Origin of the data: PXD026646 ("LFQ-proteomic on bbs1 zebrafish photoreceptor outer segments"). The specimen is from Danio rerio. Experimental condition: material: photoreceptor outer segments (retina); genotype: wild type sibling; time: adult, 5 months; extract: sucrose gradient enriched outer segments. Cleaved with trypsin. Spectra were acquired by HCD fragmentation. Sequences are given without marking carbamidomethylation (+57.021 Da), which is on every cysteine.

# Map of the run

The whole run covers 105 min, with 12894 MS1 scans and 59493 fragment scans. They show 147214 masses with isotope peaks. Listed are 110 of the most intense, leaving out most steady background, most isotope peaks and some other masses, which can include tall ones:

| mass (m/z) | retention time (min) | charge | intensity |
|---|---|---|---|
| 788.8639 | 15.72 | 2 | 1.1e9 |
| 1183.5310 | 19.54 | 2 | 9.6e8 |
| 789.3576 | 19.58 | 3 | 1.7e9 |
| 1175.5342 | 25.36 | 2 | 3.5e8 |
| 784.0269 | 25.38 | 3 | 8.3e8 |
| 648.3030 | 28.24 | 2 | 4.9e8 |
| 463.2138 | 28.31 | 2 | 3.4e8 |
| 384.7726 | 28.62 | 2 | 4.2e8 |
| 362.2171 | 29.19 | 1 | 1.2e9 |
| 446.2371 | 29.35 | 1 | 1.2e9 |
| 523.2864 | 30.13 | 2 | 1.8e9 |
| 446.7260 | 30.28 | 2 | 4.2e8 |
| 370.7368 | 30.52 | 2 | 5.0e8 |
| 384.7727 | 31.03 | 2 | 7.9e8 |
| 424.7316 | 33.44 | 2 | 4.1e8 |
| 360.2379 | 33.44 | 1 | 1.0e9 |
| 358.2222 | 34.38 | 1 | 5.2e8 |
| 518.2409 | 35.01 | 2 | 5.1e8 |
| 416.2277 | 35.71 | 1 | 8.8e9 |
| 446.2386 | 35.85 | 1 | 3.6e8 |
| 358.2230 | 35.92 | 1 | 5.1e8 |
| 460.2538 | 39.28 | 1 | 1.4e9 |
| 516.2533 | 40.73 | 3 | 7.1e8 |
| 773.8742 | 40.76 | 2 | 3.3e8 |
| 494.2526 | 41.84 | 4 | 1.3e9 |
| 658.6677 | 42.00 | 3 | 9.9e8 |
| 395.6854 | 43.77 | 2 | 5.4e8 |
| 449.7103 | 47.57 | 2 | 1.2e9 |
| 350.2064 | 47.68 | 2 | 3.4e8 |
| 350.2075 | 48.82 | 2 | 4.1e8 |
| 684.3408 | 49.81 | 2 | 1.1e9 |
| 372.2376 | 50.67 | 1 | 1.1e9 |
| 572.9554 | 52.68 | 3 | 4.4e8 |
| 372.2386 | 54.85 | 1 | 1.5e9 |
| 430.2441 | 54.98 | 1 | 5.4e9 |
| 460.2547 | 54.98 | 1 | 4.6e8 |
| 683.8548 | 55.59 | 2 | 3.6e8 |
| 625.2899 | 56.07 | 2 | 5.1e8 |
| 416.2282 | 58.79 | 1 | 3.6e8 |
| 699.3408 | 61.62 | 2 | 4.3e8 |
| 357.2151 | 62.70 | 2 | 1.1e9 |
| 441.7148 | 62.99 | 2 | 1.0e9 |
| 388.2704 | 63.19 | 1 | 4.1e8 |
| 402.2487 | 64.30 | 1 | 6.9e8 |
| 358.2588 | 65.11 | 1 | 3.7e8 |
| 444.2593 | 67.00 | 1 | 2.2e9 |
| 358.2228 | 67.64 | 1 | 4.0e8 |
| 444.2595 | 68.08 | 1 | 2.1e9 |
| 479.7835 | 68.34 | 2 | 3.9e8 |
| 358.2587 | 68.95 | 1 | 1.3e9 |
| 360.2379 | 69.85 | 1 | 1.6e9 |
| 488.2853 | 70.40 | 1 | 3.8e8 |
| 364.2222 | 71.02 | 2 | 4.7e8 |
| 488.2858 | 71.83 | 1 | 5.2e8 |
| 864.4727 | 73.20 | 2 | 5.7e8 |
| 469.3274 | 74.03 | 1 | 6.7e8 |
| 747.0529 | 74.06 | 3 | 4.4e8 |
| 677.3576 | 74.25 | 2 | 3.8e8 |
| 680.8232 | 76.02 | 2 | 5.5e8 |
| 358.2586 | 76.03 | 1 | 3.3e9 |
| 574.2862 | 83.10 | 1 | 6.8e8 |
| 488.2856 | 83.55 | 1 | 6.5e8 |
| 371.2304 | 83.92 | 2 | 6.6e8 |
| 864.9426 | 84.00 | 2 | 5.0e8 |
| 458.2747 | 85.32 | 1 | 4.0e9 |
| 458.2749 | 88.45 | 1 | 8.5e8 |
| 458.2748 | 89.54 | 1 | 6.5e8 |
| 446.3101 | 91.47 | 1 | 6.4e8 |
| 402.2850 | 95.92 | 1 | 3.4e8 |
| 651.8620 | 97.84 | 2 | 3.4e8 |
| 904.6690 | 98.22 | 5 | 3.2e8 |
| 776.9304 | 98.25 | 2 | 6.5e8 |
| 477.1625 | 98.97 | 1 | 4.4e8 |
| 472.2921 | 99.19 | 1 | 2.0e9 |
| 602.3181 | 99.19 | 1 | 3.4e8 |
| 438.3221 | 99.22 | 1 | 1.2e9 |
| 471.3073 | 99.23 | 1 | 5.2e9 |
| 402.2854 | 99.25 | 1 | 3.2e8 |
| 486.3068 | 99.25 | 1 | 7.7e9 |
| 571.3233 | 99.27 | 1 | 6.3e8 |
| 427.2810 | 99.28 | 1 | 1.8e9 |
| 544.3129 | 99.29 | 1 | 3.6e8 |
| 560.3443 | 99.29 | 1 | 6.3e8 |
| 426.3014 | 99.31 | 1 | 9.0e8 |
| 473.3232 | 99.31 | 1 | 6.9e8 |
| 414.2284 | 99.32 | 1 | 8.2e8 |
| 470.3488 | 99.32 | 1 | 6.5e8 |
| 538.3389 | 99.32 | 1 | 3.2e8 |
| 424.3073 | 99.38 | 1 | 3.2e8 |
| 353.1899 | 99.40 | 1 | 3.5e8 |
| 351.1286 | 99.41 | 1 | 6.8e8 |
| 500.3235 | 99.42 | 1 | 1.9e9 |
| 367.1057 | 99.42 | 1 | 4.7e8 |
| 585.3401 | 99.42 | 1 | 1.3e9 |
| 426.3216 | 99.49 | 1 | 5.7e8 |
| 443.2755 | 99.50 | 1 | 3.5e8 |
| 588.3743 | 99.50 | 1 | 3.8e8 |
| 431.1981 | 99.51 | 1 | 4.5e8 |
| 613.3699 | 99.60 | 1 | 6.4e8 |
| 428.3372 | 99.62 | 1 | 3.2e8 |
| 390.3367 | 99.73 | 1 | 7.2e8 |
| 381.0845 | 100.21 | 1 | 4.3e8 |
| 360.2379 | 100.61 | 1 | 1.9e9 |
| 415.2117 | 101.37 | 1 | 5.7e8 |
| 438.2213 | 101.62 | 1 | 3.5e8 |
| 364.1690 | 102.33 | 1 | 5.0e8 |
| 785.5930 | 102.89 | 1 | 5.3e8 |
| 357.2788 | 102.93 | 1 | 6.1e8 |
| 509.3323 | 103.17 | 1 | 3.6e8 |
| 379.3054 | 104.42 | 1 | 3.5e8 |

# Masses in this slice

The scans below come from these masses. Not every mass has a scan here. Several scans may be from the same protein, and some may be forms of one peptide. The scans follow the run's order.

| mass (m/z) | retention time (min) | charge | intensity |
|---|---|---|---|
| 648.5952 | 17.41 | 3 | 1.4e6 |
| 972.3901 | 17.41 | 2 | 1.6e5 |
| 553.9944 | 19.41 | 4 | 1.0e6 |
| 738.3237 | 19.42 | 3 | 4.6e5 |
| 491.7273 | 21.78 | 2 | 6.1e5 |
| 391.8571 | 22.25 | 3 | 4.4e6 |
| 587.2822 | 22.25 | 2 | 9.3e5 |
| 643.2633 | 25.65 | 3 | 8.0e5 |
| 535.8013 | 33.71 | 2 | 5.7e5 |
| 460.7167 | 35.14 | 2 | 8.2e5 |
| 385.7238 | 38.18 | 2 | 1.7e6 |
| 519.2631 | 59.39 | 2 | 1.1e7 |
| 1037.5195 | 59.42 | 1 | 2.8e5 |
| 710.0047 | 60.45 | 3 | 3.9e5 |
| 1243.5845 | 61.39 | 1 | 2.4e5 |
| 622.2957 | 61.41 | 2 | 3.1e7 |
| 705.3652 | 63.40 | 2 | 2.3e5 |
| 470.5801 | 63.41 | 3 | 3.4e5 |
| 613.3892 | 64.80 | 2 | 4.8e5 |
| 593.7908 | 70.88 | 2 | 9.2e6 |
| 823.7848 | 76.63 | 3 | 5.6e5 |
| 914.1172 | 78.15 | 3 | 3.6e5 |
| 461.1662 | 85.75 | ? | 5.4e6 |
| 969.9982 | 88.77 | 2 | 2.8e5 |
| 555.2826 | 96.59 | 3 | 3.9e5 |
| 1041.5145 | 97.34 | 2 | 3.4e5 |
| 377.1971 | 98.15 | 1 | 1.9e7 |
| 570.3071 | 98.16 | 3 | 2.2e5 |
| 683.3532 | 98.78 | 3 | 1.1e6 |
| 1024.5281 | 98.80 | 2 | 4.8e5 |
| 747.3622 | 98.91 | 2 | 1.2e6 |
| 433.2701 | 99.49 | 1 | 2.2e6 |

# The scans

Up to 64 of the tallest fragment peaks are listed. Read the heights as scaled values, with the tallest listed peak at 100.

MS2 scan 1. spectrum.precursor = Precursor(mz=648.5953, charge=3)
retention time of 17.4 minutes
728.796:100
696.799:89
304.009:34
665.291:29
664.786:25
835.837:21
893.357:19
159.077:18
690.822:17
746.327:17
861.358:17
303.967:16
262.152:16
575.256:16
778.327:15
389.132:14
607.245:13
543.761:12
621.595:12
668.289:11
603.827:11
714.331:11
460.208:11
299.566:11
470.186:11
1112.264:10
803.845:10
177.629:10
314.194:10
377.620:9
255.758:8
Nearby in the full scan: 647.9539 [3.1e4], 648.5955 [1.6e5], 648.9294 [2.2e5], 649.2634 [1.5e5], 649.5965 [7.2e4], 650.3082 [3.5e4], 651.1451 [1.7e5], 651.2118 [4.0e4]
Peaks accounted for: 262.152 y2 | 607.245 y9 2+ | 728.796 y12 2+ | 778.327 y13 2+ | 835.837 y14 2+ | 893.357 y15 2+ | 159.077 b2 | 389.132 b4 | 575.256 y9-CH4SO 2+ | 696.799 y12-CH4SO 2+ | 746.327 y13-CH4SO 2+ | 803.845 y14-CH4SO 2+ | 861.358 y15-CH4SO 2+ | 470.186 b5-H2O
Putative IDs:
1. GTDDVGADM[+15.9949]QEM[+15.9949]RDESR (0.90)
From: Facilitated glucose transporter 1 (slc2a1a, Q285P3)

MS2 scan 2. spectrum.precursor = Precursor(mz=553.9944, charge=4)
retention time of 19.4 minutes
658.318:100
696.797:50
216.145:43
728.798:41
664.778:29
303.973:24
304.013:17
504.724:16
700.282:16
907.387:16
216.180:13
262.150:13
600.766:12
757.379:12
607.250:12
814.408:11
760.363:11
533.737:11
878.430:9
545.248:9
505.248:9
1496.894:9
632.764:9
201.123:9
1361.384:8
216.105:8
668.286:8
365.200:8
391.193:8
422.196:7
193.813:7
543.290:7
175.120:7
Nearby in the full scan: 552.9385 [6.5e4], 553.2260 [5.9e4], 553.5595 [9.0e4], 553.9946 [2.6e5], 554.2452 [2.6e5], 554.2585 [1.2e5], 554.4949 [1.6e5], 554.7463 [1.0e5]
Relative to scan 1, the neutral mass is about 269.18 Da heavier. The peaks in common include that scan's y2, y9 2+ and y12 2+. Shifted by that mass: scan 1's b4 to 658.318 (b6 here).
Peaks accounted for: 175.120 y1 | 262.150 y2 | 391.193 y3 | 533.737 y8 2+ | 607.250 y9 2+ | 700.282 y11 2+ | 728.798 y12 2+ | 543.290 b5 | 658.318 b6 | 757.379 b7 | 814.408 b8 | 668.286 y11-CH4SO 2+ | 696.797 y12-CH4SO 2+
Putative IDs:
1. LRGTDDVGADM[+15.9949]QEM[+15.9949]RDESR (0.99)
From: Facilitated glucose transporter 1 (slc2a1a, Q285P3)

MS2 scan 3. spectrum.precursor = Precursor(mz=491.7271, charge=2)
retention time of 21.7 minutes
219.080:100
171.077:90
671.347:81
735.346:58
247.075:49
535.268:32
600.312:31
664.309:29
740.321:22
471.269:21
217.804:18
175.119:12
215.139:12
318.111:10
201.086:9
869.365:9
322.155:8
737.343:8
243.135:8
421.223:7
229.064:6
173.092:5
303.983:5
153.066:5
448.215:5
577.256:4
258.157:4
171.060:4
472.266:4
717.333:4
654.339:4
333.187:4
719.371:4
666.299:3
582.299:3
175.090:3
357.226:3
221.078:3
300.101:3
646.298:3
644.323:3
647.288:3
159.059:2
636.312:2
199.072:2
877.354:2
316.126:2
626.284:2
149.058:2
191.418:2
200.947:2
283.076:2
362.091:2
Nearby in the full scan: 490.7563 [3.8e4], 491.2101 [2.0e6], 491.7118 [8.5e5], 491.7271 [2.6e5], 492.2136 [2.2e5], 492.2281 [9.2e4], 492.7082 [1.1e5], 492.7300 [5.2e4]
Peaks accounted for: 175.119 y1 | 333.187 y3 | 448.215 y4 | 577.256 y5 | 740.321 y6 | 869.365 y7 | 243.135 b2 | 215.139 a2
Putative IDs:
1. IEYEDSAR (0.90)
From: Guanine nucleotide-binding protein G(i) subunit alpha-2 (gnai2a, Q6TNT8)

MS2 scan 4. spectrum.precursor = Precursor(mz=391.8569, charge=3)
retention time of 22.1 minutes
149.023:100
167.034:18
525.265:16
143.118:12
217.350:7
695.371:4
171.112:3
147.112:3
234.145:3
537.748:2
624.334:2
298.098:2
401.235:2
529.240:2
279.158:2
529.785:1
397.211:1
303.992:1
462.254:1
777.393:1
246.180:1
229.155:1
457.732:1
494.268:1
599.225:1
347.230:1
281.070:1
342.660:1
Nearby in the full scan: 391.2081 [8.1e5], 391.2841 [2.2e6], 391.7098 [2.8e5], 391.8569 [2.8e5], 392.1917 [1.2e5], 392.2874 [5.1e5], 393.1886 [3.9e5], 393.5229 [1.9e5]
Peaks accounted for: 147.112 y1 | 246.180 y2 | 347.230 y3 | 462.254 y4 | 777.393 y7 | 457.732 y8 2+ | 537.748 y9 2+ | 599.225 b5 | 229.155 y2-NH3 | 529.240 y9-NH3 2+
Putative IDs:
1. VCHDSLDTVK (0.90)
From: Peripherin-2 (prph2b, Q6PBN3)

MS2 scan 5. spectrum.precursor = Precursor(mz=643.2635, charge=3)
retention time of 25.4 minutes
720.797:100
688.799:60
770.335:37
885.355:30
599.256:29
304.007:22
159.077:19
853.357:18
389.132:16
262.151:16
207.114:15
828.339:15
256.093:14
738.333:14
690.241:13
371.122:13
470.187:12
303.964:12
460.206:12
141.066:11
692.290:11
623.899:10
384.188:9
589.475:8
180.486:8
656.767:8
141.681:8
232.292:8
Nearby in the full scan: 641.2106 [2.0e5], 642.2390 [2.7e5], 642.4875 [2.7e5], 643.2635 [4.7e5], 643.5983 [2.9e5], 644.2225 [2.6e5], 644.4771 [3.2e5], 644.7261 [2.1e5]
Peaks accounted for: 262.151 y2 | 599.256 y9 2+ | 656.767 y10 2+ | 692.290 y11 2+ | 720.797 y12 2+ | 770.335 y13 2+ | 885.355 y15 2+ | 159.077 b2 | 389.132 b4 | 688.799 y12-CH4SO 2+ | 738.333 y13-CH4SO 2+ | 853.357 y15-CH4SO 2+ | 141.066 b2-H2O | 256.093 b3-H2O | 371.122 b4-H2O | 470.187 b5-H2O
Putative IDs:
1. GTDDVGADM[+15.9949]QEMRDESR (0.45)
2. GTDDVGADMQEM[+15.9949]RDESR (0.40)
Positional isomers that this scan does not fully resolve.
From: Facilitated glucose transporter 1 (slc2a1a, Q285P3)

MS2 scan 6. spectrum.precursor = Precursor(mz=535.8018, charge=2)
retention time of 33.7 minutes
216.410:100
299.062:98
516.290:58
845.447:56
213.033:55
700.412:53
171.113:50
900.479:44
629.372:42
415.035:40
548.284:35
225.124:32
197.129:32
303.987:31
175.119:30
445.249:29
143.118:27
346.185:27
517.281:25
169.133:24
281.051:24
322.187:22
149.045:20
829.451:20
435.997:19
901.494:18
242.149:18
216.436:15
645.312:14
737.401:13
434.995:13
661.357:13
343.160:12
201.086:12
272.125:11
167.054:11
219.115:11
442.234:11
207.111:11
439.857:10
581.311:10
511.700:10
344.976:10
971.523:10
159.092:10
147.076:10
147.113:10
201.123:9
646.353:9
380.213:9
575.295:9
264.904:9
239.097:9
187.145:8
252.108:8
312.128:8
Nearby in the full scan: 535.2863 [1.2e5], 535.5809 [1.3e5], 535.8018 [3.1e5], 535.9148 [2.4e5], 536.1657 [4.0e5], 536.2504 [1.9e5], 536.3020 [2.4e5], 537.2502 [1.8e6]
Peaks accounted for: 175.119 y1 | 346.185 y3 | 445.249 y4 | 516.290 y5 | 629.372 y6 | 700.412 y7 | 829.451 y8 | 900.479 y9 | 971.523 y10 | 171.113 b2 | 242.149 b3 | 442.234 b5 | 143.118 a2 | 272.125 internal AAE | 343.160 internal AAEA
Putative IDs:
1. VAAEAIAVGNR (0.99)
From: Tbcb protein (tbcb, Q803K6)

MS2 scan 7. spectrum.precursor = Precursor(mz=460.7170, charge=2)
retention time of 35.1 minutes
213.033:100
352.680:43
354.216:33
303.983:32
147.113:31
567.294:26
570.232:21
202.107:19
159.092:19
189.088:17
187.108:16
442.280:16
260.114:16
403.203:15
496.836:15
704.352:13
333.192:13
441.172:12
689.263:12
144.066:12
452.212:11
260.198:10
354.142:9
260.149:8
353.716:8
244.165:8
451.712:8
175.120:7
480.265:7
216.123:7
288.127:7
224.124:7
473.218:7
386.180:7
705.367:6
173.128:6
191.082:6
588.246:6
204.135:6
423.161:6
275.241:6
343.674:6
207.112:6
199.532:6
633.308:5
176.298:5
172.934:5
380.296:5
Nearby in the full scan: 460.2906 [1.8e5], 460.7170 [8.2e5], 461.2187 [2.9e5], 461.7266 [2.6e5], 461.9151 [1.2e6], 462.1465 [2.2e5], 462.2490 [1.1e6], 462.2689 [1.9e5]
Peaks accounted for: 147.113 y1 | 333.192 y2 | 480.265 y3 | 567.294 y4 | 704.352 y5 | 352.680 y5 2+ | 403.203 y6 2+ | 354.142 b3 | 441.172 b4 | 588.246 b5 | 343.674 y5-H2O 2+ | 423.161 b4-H2O | 570.232 b5-H2O | 189.088 a2 | 451.712 p-H2O 2+ | 473.218 internal THSF | 159.092 W immonium
Putative IDs:
1. DTHSFWK (0.99)
From: inorganic diphosphatase (ppa1a, Q6PC11)

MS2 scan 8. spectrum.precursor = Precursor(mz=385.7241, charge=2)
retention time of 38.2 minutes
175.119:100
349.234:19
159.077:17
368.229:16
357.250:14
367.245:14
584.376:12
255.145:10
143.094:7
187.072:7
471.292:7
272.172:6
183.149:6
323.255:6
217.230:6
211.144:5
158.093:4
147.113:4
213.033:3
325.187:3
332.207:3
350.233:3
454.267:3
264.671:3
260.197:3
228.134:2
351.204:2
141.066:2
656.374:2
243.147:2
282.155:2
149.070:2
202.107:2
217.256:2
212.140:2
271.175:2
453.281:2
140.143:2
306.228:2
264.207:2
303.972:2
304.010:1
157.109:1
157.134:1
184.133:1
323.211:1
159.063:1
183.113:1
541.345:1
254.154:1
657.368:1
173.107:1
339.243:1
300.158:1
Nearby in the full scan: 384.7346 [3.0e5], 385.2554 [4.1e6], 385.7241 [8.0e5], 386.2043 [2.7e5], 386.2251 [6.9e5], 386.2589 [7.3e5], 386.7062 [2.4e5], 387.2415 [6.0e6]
Peaks accounted for: 147.113 y1 | 260.197 y2 | 357.250 y3 | 471.292 y4 | 584.376 y5 | 187.072 b2 | 300.158 b3 | 453.281 y4-H2O | 454.267 y4-NH3 | 159.077 a2 | 325.187 internal LNP
Putative IDs:
1. DALNPLK (0.98)
From: inorganic diphosphatase (ppa1a, Q6PC11)

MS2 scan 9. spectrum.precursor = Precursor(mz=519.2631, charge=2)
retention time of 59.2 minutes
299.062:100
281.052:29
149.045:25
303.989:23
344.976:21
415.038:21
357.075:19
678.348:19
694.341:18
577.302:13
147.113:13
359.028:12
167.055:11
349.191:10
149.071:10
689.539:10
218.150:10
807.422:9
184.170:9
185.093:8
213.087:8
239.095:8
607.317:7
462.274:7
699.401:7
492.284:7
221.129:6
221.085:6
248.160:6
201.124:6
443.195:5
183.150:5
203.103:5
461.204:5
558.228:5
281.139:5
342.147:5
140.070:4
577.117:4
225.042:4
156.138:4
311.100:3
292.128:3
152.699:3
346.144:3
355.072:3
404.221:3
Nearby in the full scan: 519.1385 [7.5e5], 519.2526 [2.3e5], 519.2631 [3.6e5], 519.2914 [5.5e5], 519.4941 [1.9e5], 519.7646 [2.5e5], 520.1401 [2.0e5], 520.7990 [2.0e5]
Peaks accounted for: 147.113 y1 | 248.160 y2 | 492.284 y4 | 607.317 y5 | 694.341 y6 | 807.422 y7 | 404.221 y7 2+ | 213.087 b2-H2O | 203.103 a2
Putative IDs:
1. ETLSDLMTK (0.90)
From: Peripherin-2 (prph2b, Q6PBN3)

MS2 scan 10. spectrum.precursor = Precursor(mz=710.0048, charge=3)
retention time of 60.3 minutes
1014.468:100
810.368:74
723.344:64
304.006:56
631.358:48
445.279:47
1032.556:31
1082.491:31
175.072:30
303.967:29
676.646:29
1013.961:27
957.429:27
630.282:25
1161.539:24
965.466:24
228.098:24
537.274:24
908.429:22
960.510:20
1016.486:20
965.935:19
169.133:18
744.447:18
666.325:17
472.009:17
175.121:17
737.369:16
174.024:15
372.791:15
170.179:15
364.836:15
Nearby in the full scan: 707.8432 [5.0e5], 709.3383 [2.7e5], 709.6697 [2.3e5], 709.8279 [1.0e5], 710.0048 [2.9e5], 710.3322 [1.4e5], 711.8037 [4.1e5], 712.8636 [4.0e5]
Peaks accounted for: 175.121 y1 | 537.274 y4 | 666.325 y5 | 723.344 y6 | 810.368 y7 | 957.429 y8 | 1014.468 y9 | 1161.539 y10 | 1013.961 y18 2+ | 965.466 b9 | 169.133 a2
Putative IDs:
1. VPDGKPENQFGFSGEFQSR as its M+2 isotope (0.99)
From: inorganic diphosphatase (ppa1a, Q6PC11)

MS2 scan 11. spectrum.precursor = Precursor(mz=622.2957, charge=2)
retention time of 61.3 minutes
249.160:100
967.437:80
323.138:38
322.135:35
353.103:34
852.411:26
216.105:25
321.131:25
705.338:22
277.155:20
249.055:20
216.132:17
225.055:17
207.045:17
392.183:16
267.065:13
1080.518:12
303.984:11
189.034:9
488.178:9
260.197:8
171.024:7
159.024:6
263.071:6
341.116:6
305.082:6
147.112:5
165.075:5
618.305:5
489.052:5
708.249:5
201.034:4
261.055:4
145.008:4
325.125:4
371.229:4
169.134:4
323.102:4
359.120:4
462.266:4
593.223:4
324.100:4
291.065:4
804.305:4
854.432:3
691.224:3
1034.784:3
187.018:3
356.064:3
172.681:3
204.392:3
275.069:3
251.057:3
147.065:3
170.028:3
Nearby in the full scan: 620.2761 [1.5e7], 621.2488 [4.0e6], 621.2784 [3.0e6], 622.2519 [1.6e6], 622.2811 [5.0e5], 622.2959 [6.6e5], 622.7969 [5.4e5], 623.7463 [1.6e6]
Peaks accounted for: 147.112 y1 | 260.197 y2 | 618.305 y5 | 705.338 y6 | 852.411 y7 | 967.437 y8 | 1080.518 y9 | 277.155 b2 | 392.183 b3 | 371.229 y3-H2O | 249.160 a2 | 359.120 internal NDE
Putative IDs:
1. YLDFSNDEIK (0.99)
From: Peripherin-2 (prph2b, Q6PBN3)

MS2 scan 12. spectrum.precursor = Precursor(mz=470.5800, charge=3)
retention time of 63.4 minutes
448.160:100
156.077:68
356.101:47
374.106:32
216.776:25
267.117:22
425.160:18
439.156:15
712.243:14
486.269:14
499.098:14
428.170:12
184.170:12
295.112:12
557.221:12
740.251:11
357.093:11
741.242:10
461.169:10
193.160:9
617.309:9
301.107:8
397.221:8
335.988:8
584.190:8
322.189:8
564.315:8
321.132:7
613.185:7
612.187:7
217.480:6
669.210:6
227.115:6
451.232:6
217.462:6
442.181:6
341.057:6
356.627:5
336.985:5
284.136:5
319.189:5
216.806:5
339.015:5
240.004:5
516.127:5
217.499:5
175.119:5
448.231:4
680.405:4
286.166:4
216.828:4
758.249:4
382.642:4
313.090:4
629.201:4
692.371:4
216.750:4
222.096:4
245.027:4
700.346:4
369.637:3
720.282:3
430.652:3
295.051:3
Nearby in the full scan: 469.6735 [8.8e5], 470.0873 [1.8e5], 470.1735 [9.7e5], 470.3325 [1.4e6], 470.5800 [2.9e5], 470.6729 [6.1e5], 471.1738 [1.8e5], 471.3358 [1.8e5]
Peaks accounted for: 175.119 y1 | 322.189 y2 | 451.232 y3 | 564.315 y4 | 692.371 y5 | 486.269 b4 | 617.309 b5 | 700.346 b6-H2O
Putative IDs:
1. RTLDMTQIEFR (0.90)
From: Peripherin-2 (prph2b, Q6PBN3)

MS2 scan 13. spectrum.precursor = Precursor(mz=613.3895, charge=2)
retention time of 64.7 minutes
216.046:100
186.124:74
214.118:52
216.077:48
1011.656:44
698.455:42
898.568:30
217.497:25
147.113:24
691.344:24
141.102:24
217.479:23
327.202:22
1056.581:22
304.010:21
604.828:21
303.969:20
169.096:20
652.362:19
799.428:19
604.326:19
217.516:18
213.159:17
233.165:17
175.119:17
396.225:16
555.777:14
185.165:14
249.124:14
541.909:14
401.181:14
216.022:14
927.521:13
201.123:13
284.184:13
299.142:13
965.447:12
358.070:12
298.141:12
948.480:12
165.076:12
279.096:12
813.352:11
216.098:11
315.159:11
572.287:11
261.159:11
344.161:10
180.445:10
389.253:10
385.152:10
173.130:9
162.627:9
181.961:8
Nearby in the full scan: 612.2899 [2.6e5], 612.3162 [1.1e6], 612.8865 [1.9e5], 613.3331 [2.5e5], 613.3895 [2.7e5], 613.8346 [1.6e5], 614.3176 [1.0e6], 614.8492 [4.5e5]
Peaks accounted for: no assignments
Putative IDs: no reliable match

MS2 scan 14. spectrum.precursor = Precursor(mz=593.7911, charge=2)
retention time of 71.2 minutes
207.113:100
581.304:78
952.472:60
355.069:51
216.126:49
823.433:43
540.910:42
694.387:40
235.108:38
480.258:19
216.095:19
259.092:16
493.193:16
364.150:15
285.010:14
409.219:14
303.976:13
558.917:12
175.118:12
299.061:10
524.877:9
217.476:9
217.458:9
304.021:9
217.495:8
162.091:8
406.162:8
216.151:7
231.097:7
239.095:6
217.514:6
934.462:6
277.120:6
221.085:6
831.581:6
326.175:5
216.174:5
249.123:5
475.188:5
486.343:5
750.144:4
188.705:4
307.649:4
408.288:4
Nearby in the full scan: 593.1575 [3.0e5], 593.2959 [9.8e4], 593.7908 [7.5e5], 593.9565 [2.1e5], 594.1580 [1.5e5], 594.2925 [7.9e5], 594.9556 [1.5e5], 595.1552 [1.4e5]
Peaks accounted for: 175.118 y1 | 409.219 y3 | 480.258 y4 | 581.304 y5 | 694.387 y6 | 823.433 y7 | 952.472 y8 | 235.108 b2 | 364.150 b3 | 493.193 b4 | 934.462 y8-H2O | 207.113 a2 | 231.097 internal EE-CO | 249.123 internal FE-CO | 259.092 internal EE | 277.120 internal FE | 406.162 internal FEE
Putative IDs:
1. SFEEITASFR (0.99)
From: Facilitated glucose transporter 1 (slc2a1a, Q285P3)

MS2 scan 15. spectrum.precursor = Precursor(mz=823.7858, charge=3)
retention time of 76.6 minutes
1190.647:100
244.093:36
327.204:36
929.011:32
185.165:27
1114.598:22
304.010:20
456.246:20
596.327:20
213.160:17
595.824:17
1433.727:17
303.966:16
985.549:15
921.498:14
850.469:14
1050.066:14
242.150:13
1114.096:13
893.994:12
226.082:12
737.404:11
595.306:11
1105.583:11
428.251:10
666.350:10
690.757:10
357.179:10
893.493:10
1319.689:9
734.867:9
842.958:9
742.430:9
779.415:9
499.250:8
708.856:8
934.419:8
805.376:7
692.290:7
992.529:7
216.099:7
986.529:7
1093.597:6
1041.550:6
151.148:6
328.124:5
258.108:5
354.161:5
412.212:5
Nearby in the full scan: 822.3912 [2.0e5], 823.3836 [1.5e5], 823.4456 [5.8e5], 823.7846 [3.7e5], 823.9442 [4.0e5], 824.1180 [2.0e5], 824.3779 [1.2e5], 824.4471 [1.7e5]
Peaks accounted for: 742.430 y13 2+ | 842.958 y15 2+ | 893.493 y16 2+ | 929.011 y17 2+ | 985.549 y18 2+ | 1050.066 y19 2+ | 1114.096 y20 2+ | 242.150 b2 | 499.250 b4 | 1041.550 y19-NH3 2+ | 1105.583 y20-NH3 2+ | 595.306 b5-NH3 | 666.350 b6-NH3 | 893.994 y16 2+ isotope | 1114.598 y20 2+ isotope
Putative IDs:
1. IQQEIATSNPLVSDRQELSVLK as its M+1 isotope (0.90)
From: Ubiquitin thioesterase (otub1b, F6P1A9)

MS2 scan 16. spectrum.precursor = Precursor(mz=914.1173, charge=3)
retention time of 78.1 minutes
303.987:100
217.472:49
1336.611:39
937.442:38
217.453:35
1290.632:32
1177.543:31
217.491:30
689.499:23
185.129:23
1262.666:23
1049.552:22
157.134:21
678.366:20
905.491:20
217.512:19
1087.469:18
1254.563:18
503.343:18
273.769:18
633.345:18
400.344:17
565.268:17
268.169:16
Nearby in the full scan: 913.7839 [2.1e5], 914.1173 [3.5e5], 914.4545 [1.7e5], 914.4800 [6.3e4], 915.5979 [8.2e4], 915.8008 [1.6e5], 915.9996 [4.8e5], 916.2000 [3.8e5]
Peaks accounted for: 905.491 y8 | 1049.552 y10 | 1336.611 y13 | 185.129 b2 | 1177.543 b10 | 1290.632 b11 | 157.134 a2
Putative IDs:
1. IAYSDEVRNELLGDDGSSSETQLIK as its M+1 isotope (0.90)
From: Vesicle transport through interaction with t-SNAREs 1A (vti1a, A0A2R8Q5I2)

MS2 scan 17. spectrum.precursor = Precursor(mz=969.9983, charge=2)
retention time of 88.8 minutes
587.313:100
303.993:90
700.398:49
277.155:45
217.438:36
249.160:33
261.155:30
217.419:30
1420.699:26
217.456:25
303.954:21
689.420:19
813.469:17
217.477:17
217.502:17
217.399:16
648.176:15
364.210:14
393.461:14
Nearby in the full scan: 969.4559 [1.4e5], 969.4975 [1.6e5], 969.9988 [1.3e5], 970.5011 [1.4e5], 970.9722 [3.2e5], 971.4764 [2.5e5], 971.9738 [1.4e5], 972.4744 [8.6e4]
Peaks accounted for: 261.155 y2 | 587.313 y6 | 700.398 y7 | 1420.699 y13 | 277.155 b2 | 249.160 a2
Putative IDs:
1. YLIQDTDEFILPTGANK as its M+1 isotope (0.90)
From: Mitochondrial import inner membrane translocase subunit Tim23 (timm23, Q7T2P6)

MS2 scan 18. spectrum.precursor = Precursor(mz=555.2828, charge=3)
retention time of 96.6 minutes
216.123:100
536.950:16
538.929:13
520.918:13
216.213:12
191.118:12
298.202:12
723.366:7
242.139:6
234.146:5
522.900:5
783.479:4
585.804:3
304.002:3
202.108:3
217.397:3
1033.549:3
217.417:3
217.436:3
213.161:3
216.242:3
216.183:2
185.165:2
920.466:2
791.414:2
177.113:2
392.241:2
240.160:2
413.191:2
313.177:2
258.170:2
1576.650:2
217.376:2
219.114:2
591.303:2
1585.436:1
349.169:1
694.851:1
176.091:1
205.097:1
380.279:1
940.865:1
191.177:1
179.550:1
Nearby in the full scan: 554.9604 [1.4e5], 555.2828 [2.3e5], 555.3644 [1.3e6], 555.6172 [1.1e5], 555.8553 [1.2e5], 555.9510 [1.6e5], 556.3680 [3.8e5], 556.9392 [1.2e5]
Peaks accounted for: 234.146 y2 | 349.169 y3 | 591.303 y5 | 791.414 y7 | 920.466 y8 | 1033.549 y9 | 585.804 y10 2+ | 694.851 y12 2+ | 723.366 y13 2+ | 219.114 b2 | 191.118 a2
Putative IDs:
1. AFGFAHLESLLEDSK (0.99)
From: Ubiquitin thioesterase (otub1b, F6P1A9)

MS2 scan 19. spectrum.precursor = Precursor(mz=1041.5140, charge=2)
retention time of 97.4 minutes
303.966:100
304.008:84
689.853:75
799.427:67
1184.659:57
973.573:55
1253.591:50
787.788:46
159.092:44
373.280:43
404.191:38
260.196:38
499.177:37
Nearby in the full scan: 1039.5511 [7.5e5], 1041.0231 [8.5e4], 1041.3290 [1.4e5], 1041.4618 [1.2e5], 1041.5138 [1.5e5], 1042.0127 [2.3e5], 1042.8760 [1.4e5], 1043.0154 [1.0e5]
Peaks accounted for: 260.196 y2 | 373.280 y3 | 973.573 y8 | 1184.659 y10 | 499.177 b4
Putative IDs:
1. YGYDLNDGPNPDFQLLLK (0.90)
From: Pyridoxal phosphate homeostasis protein (plpbp, B1H1M3)

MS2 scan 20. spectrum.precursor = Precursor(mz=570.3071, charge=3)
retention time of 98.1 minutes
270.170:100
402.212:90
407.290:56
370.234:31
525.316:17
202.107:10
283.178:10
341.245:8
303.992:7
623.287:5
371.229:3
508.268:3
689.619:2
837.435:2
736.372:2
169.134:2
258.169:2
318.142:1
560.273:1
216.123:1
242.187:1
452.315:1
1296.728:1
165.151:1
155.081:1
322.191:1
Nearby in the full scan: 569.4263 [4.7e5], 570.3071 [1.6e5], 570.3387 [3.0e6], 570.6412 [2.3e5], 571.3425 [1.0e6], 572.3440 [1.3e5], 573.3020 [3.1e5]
Peaks accounted for: 322.191 y2 | 508.268 y3 | 623.287 y4 | 736.372 y5 | 837.435 y6 | 242.187 b2
Putative IDs:
1. LKPGYLEATLDWFR (0.90)
From: inorganic diphosphatase (ppa1a, Q6PC11)

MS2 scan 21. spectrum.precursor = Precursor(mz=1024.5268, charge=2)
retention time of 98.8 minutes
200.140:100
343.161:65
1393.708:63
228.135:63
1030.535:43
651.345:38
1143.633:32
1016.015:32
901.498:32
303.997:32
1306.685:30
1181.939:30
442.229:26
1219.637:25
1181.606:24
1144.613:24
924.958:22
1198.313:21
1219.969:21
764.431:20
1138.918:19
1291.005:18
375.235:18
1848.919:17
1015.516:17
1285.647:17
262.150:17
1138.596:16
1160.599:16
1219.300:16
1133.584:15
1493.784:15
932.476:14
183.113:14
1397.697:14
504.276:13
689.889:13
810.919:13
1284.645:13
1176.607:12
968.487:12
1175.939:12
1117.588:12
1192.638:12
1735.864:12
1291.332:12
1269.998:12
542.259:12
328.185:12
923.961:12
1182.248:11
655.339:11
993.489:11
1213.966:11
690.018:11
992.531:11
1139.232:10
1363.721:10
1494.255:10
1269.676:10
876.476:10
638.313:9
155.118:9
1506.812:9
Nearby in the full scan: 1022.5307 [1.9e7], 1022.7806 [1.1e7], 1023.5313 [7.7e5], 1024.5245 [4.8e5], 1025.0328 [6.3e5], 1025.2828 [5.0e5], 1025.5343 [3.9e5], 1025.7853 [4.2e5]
Peaks accounted for: 262.150 y2 | 375.235 y3 | 504.276 y4 | 651.345 y5 | 764.431 y6 | 901.498 y7 | 1030.535 y8 | 1143.633 y9 | 1306.685 y10 | 1393.708 y11 | 1506.812 y12 | 810.919 y13 2+ | 1735.864 y14 | 932.476 y15 2+ | 542.259 b5 | 655.339 b6 | 1284.645 b11 | 1397.697 b12 | 923.961 y15-NH3 2+ | 638.313 b6-NH3 | 1015.516 p-H2O 2+ | 1016.015 p-NH3 2+ | 343.161 internal DNL | 1285.647 b11 isotope
Putative IDs:
1. LAQDNLSYIEHIFEISR (0.99)
From: Astrocytic phosphoprotein PEA-15 (pea15, E7FEH9)

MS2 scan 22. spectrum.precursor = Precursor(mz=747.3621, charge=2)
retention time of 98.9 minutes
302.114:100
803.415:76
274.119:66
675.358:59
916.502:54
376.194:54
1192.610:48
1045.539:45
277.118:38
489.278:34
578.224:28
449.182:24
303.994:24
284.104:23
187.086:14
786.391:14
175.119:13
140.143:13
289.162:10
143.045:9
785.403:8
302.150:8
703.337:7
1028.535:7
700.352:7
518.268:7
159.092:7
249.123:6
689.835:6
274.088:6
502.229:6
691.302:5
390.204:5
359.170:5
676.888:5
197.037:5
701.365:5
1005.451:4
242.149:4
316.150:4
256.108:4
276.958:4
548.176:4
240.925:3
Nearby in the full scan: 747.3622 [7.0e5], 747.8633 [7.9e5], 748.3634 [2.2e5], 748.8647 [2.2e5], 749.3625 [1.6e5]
Peaks accounted for: 175.119 y1 | 289.162 y2 | 376.194 y3 | 489.278 y4 | 675.358 y5 | 803.415 y6 | 916.502 y7 | 1045.539 y8 | 1192.610 y9 | 302.114 b2 | 449.182 b3 | 578.224 b4 | 691.302 b5 | 1005.451 b7 | 359.170 y3-NH3 | 785.403 y6-H2O | 786.391 y6-NH3 | 284.104 b2-H2O | 274.119 a2 | 242.149 internal IQ | 249.123 internal FE-CO | 277.118 internal FE | 390.204 internal FEI | 159.092 W immonium
Putative IDs:
1. DWFEIQWISNR (0.99)
From: Peripherin-2 (prph2b, Q6PBN3)

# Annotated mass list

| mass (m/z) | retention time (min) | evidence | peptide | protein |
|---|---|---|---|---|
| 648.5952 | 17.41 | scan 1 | GTDDVGADM[+15.9949]QEM[+15.9949]RDESR | slc2a1a |
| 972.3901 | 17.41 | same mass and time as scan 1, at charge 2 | GTDDVGADM[+15.9949]QEM[+15.9949]RDESR | slc2a1a |
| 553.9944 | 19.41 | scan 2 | LRGTDDVGADM[+15.9949]QEM[+15.9949]RDESR | slc2a1a |
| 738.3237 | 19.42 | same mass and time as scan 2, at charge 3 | LRGTDDVGADM[+15.9949]QEM[+15.9949]RDESR | slc2a1a |
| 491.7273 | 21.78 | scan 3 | IEYEDSAR | gnai2a |
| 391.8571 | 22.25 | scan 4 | VCHDSLDTVK | prph2b |
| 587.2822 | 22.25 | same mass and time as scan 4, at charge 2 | VCHDSLDTVK | prph2b |
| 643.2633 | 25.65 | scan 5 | GTDDVGADM[+15.9949]QEMRDESR (site uncertain) | slc2a1a |
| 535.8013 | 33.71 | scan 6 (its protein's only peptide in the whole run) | VAAEAIAVGNR | tbcb (rests on one peptide) |
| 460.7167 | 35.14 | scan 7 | DTHSFWK | ppa1a |
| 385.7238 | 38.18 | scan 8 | DALNPLK | ppa1a |
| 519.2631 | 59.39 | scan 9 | ETLSDLMTK | prph2b |
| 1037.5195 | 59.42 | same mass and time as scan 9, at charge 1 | ETLSDLMTK | prph2b |
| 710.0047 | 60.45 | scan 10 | VPDGKPENQFGFSGEFQSR as its M+2 isotope | ppa1a |
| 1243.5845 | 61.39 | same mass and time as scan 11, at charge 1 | YLDFSNDEIK | prph2b |
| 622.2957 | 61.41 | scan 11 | YLDFSNDEIK | prph2b |
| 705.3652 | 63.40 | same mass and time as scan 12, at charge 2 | RTLDMTQIEFR | prph2b |
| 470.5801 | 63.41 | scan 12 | RTLDMTQIEFR | prph2b |
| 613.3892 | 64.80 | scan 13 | not assigned | - |
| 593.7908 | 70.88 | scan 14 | SFEEITASFR | slc2a1a |
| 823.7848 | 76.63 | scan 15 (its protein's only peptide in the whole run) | IQQEIATSNPLVSDRQELSVLK as its M+1 isotope | otub1b (rests on one peptide) |
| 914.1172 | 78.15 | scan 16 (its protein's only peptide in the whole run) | IAYSDEVRNELLGDDGSSSETQLIK as its M+1 isotope | vti1a (rests on one peptide) |
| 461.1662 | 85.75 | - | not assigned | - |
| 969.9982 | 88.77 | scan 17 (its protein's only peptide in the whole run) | YLIQDTDEFILPTGANK as its M+1 isotope | timm23 (rests on one peptide) |
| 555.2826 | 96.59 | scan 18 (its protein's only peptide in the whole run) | AFGFAHLESLLEDSK | otub1b (rests on one peptide) |
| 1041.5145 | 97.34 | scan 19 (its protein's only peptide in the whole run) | YGYDLNDGPNPDFQLLLK | plpbp (rests on one peptide) |
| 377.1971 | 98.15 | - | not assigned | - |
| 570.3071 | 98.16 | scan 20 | LKPGYLEATLDWFR | ppa1a |
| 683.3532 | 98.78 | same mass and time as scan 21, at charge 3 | LAQDNLSYIEHIFEISR | pea15 |
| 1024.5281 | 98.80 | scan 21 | LAQDNLSYIEHIFEISR | pea15 |
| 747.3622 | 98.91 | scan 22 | DWFEIQWISNR | prph2b |
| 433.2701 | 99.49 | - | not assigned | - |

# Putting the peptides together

- Scans 1, 2, 5 and 14: 3 peptides of Facilitated glucose transporter 1 (slc2a1a, Q285P3). These scans cover residues 231-249 and 459-468 of its 488 residues.
- Scans 4, 9, 11, 12 and 22: 5 peptides of Peripherin-2 (prph2b, Q6PBN3). These scans cover residues 81-90, 154-164, 173-193 and 314-322 of its 342 residues.
- Scans 7, 8, 10 and 20: 4 peptides of inorganic diphosphatase (ppa1a, Q6PC11). These scans cover residues 65-71, 179-192, 196-214 and 223-229 of its 289 residues.
- Scans 15 and 18: 2 peptides of Ubiquitin thioesterase (otub1b, F6P1A9). These scans cover residues 32-53 and 90-104 of its 266 residues.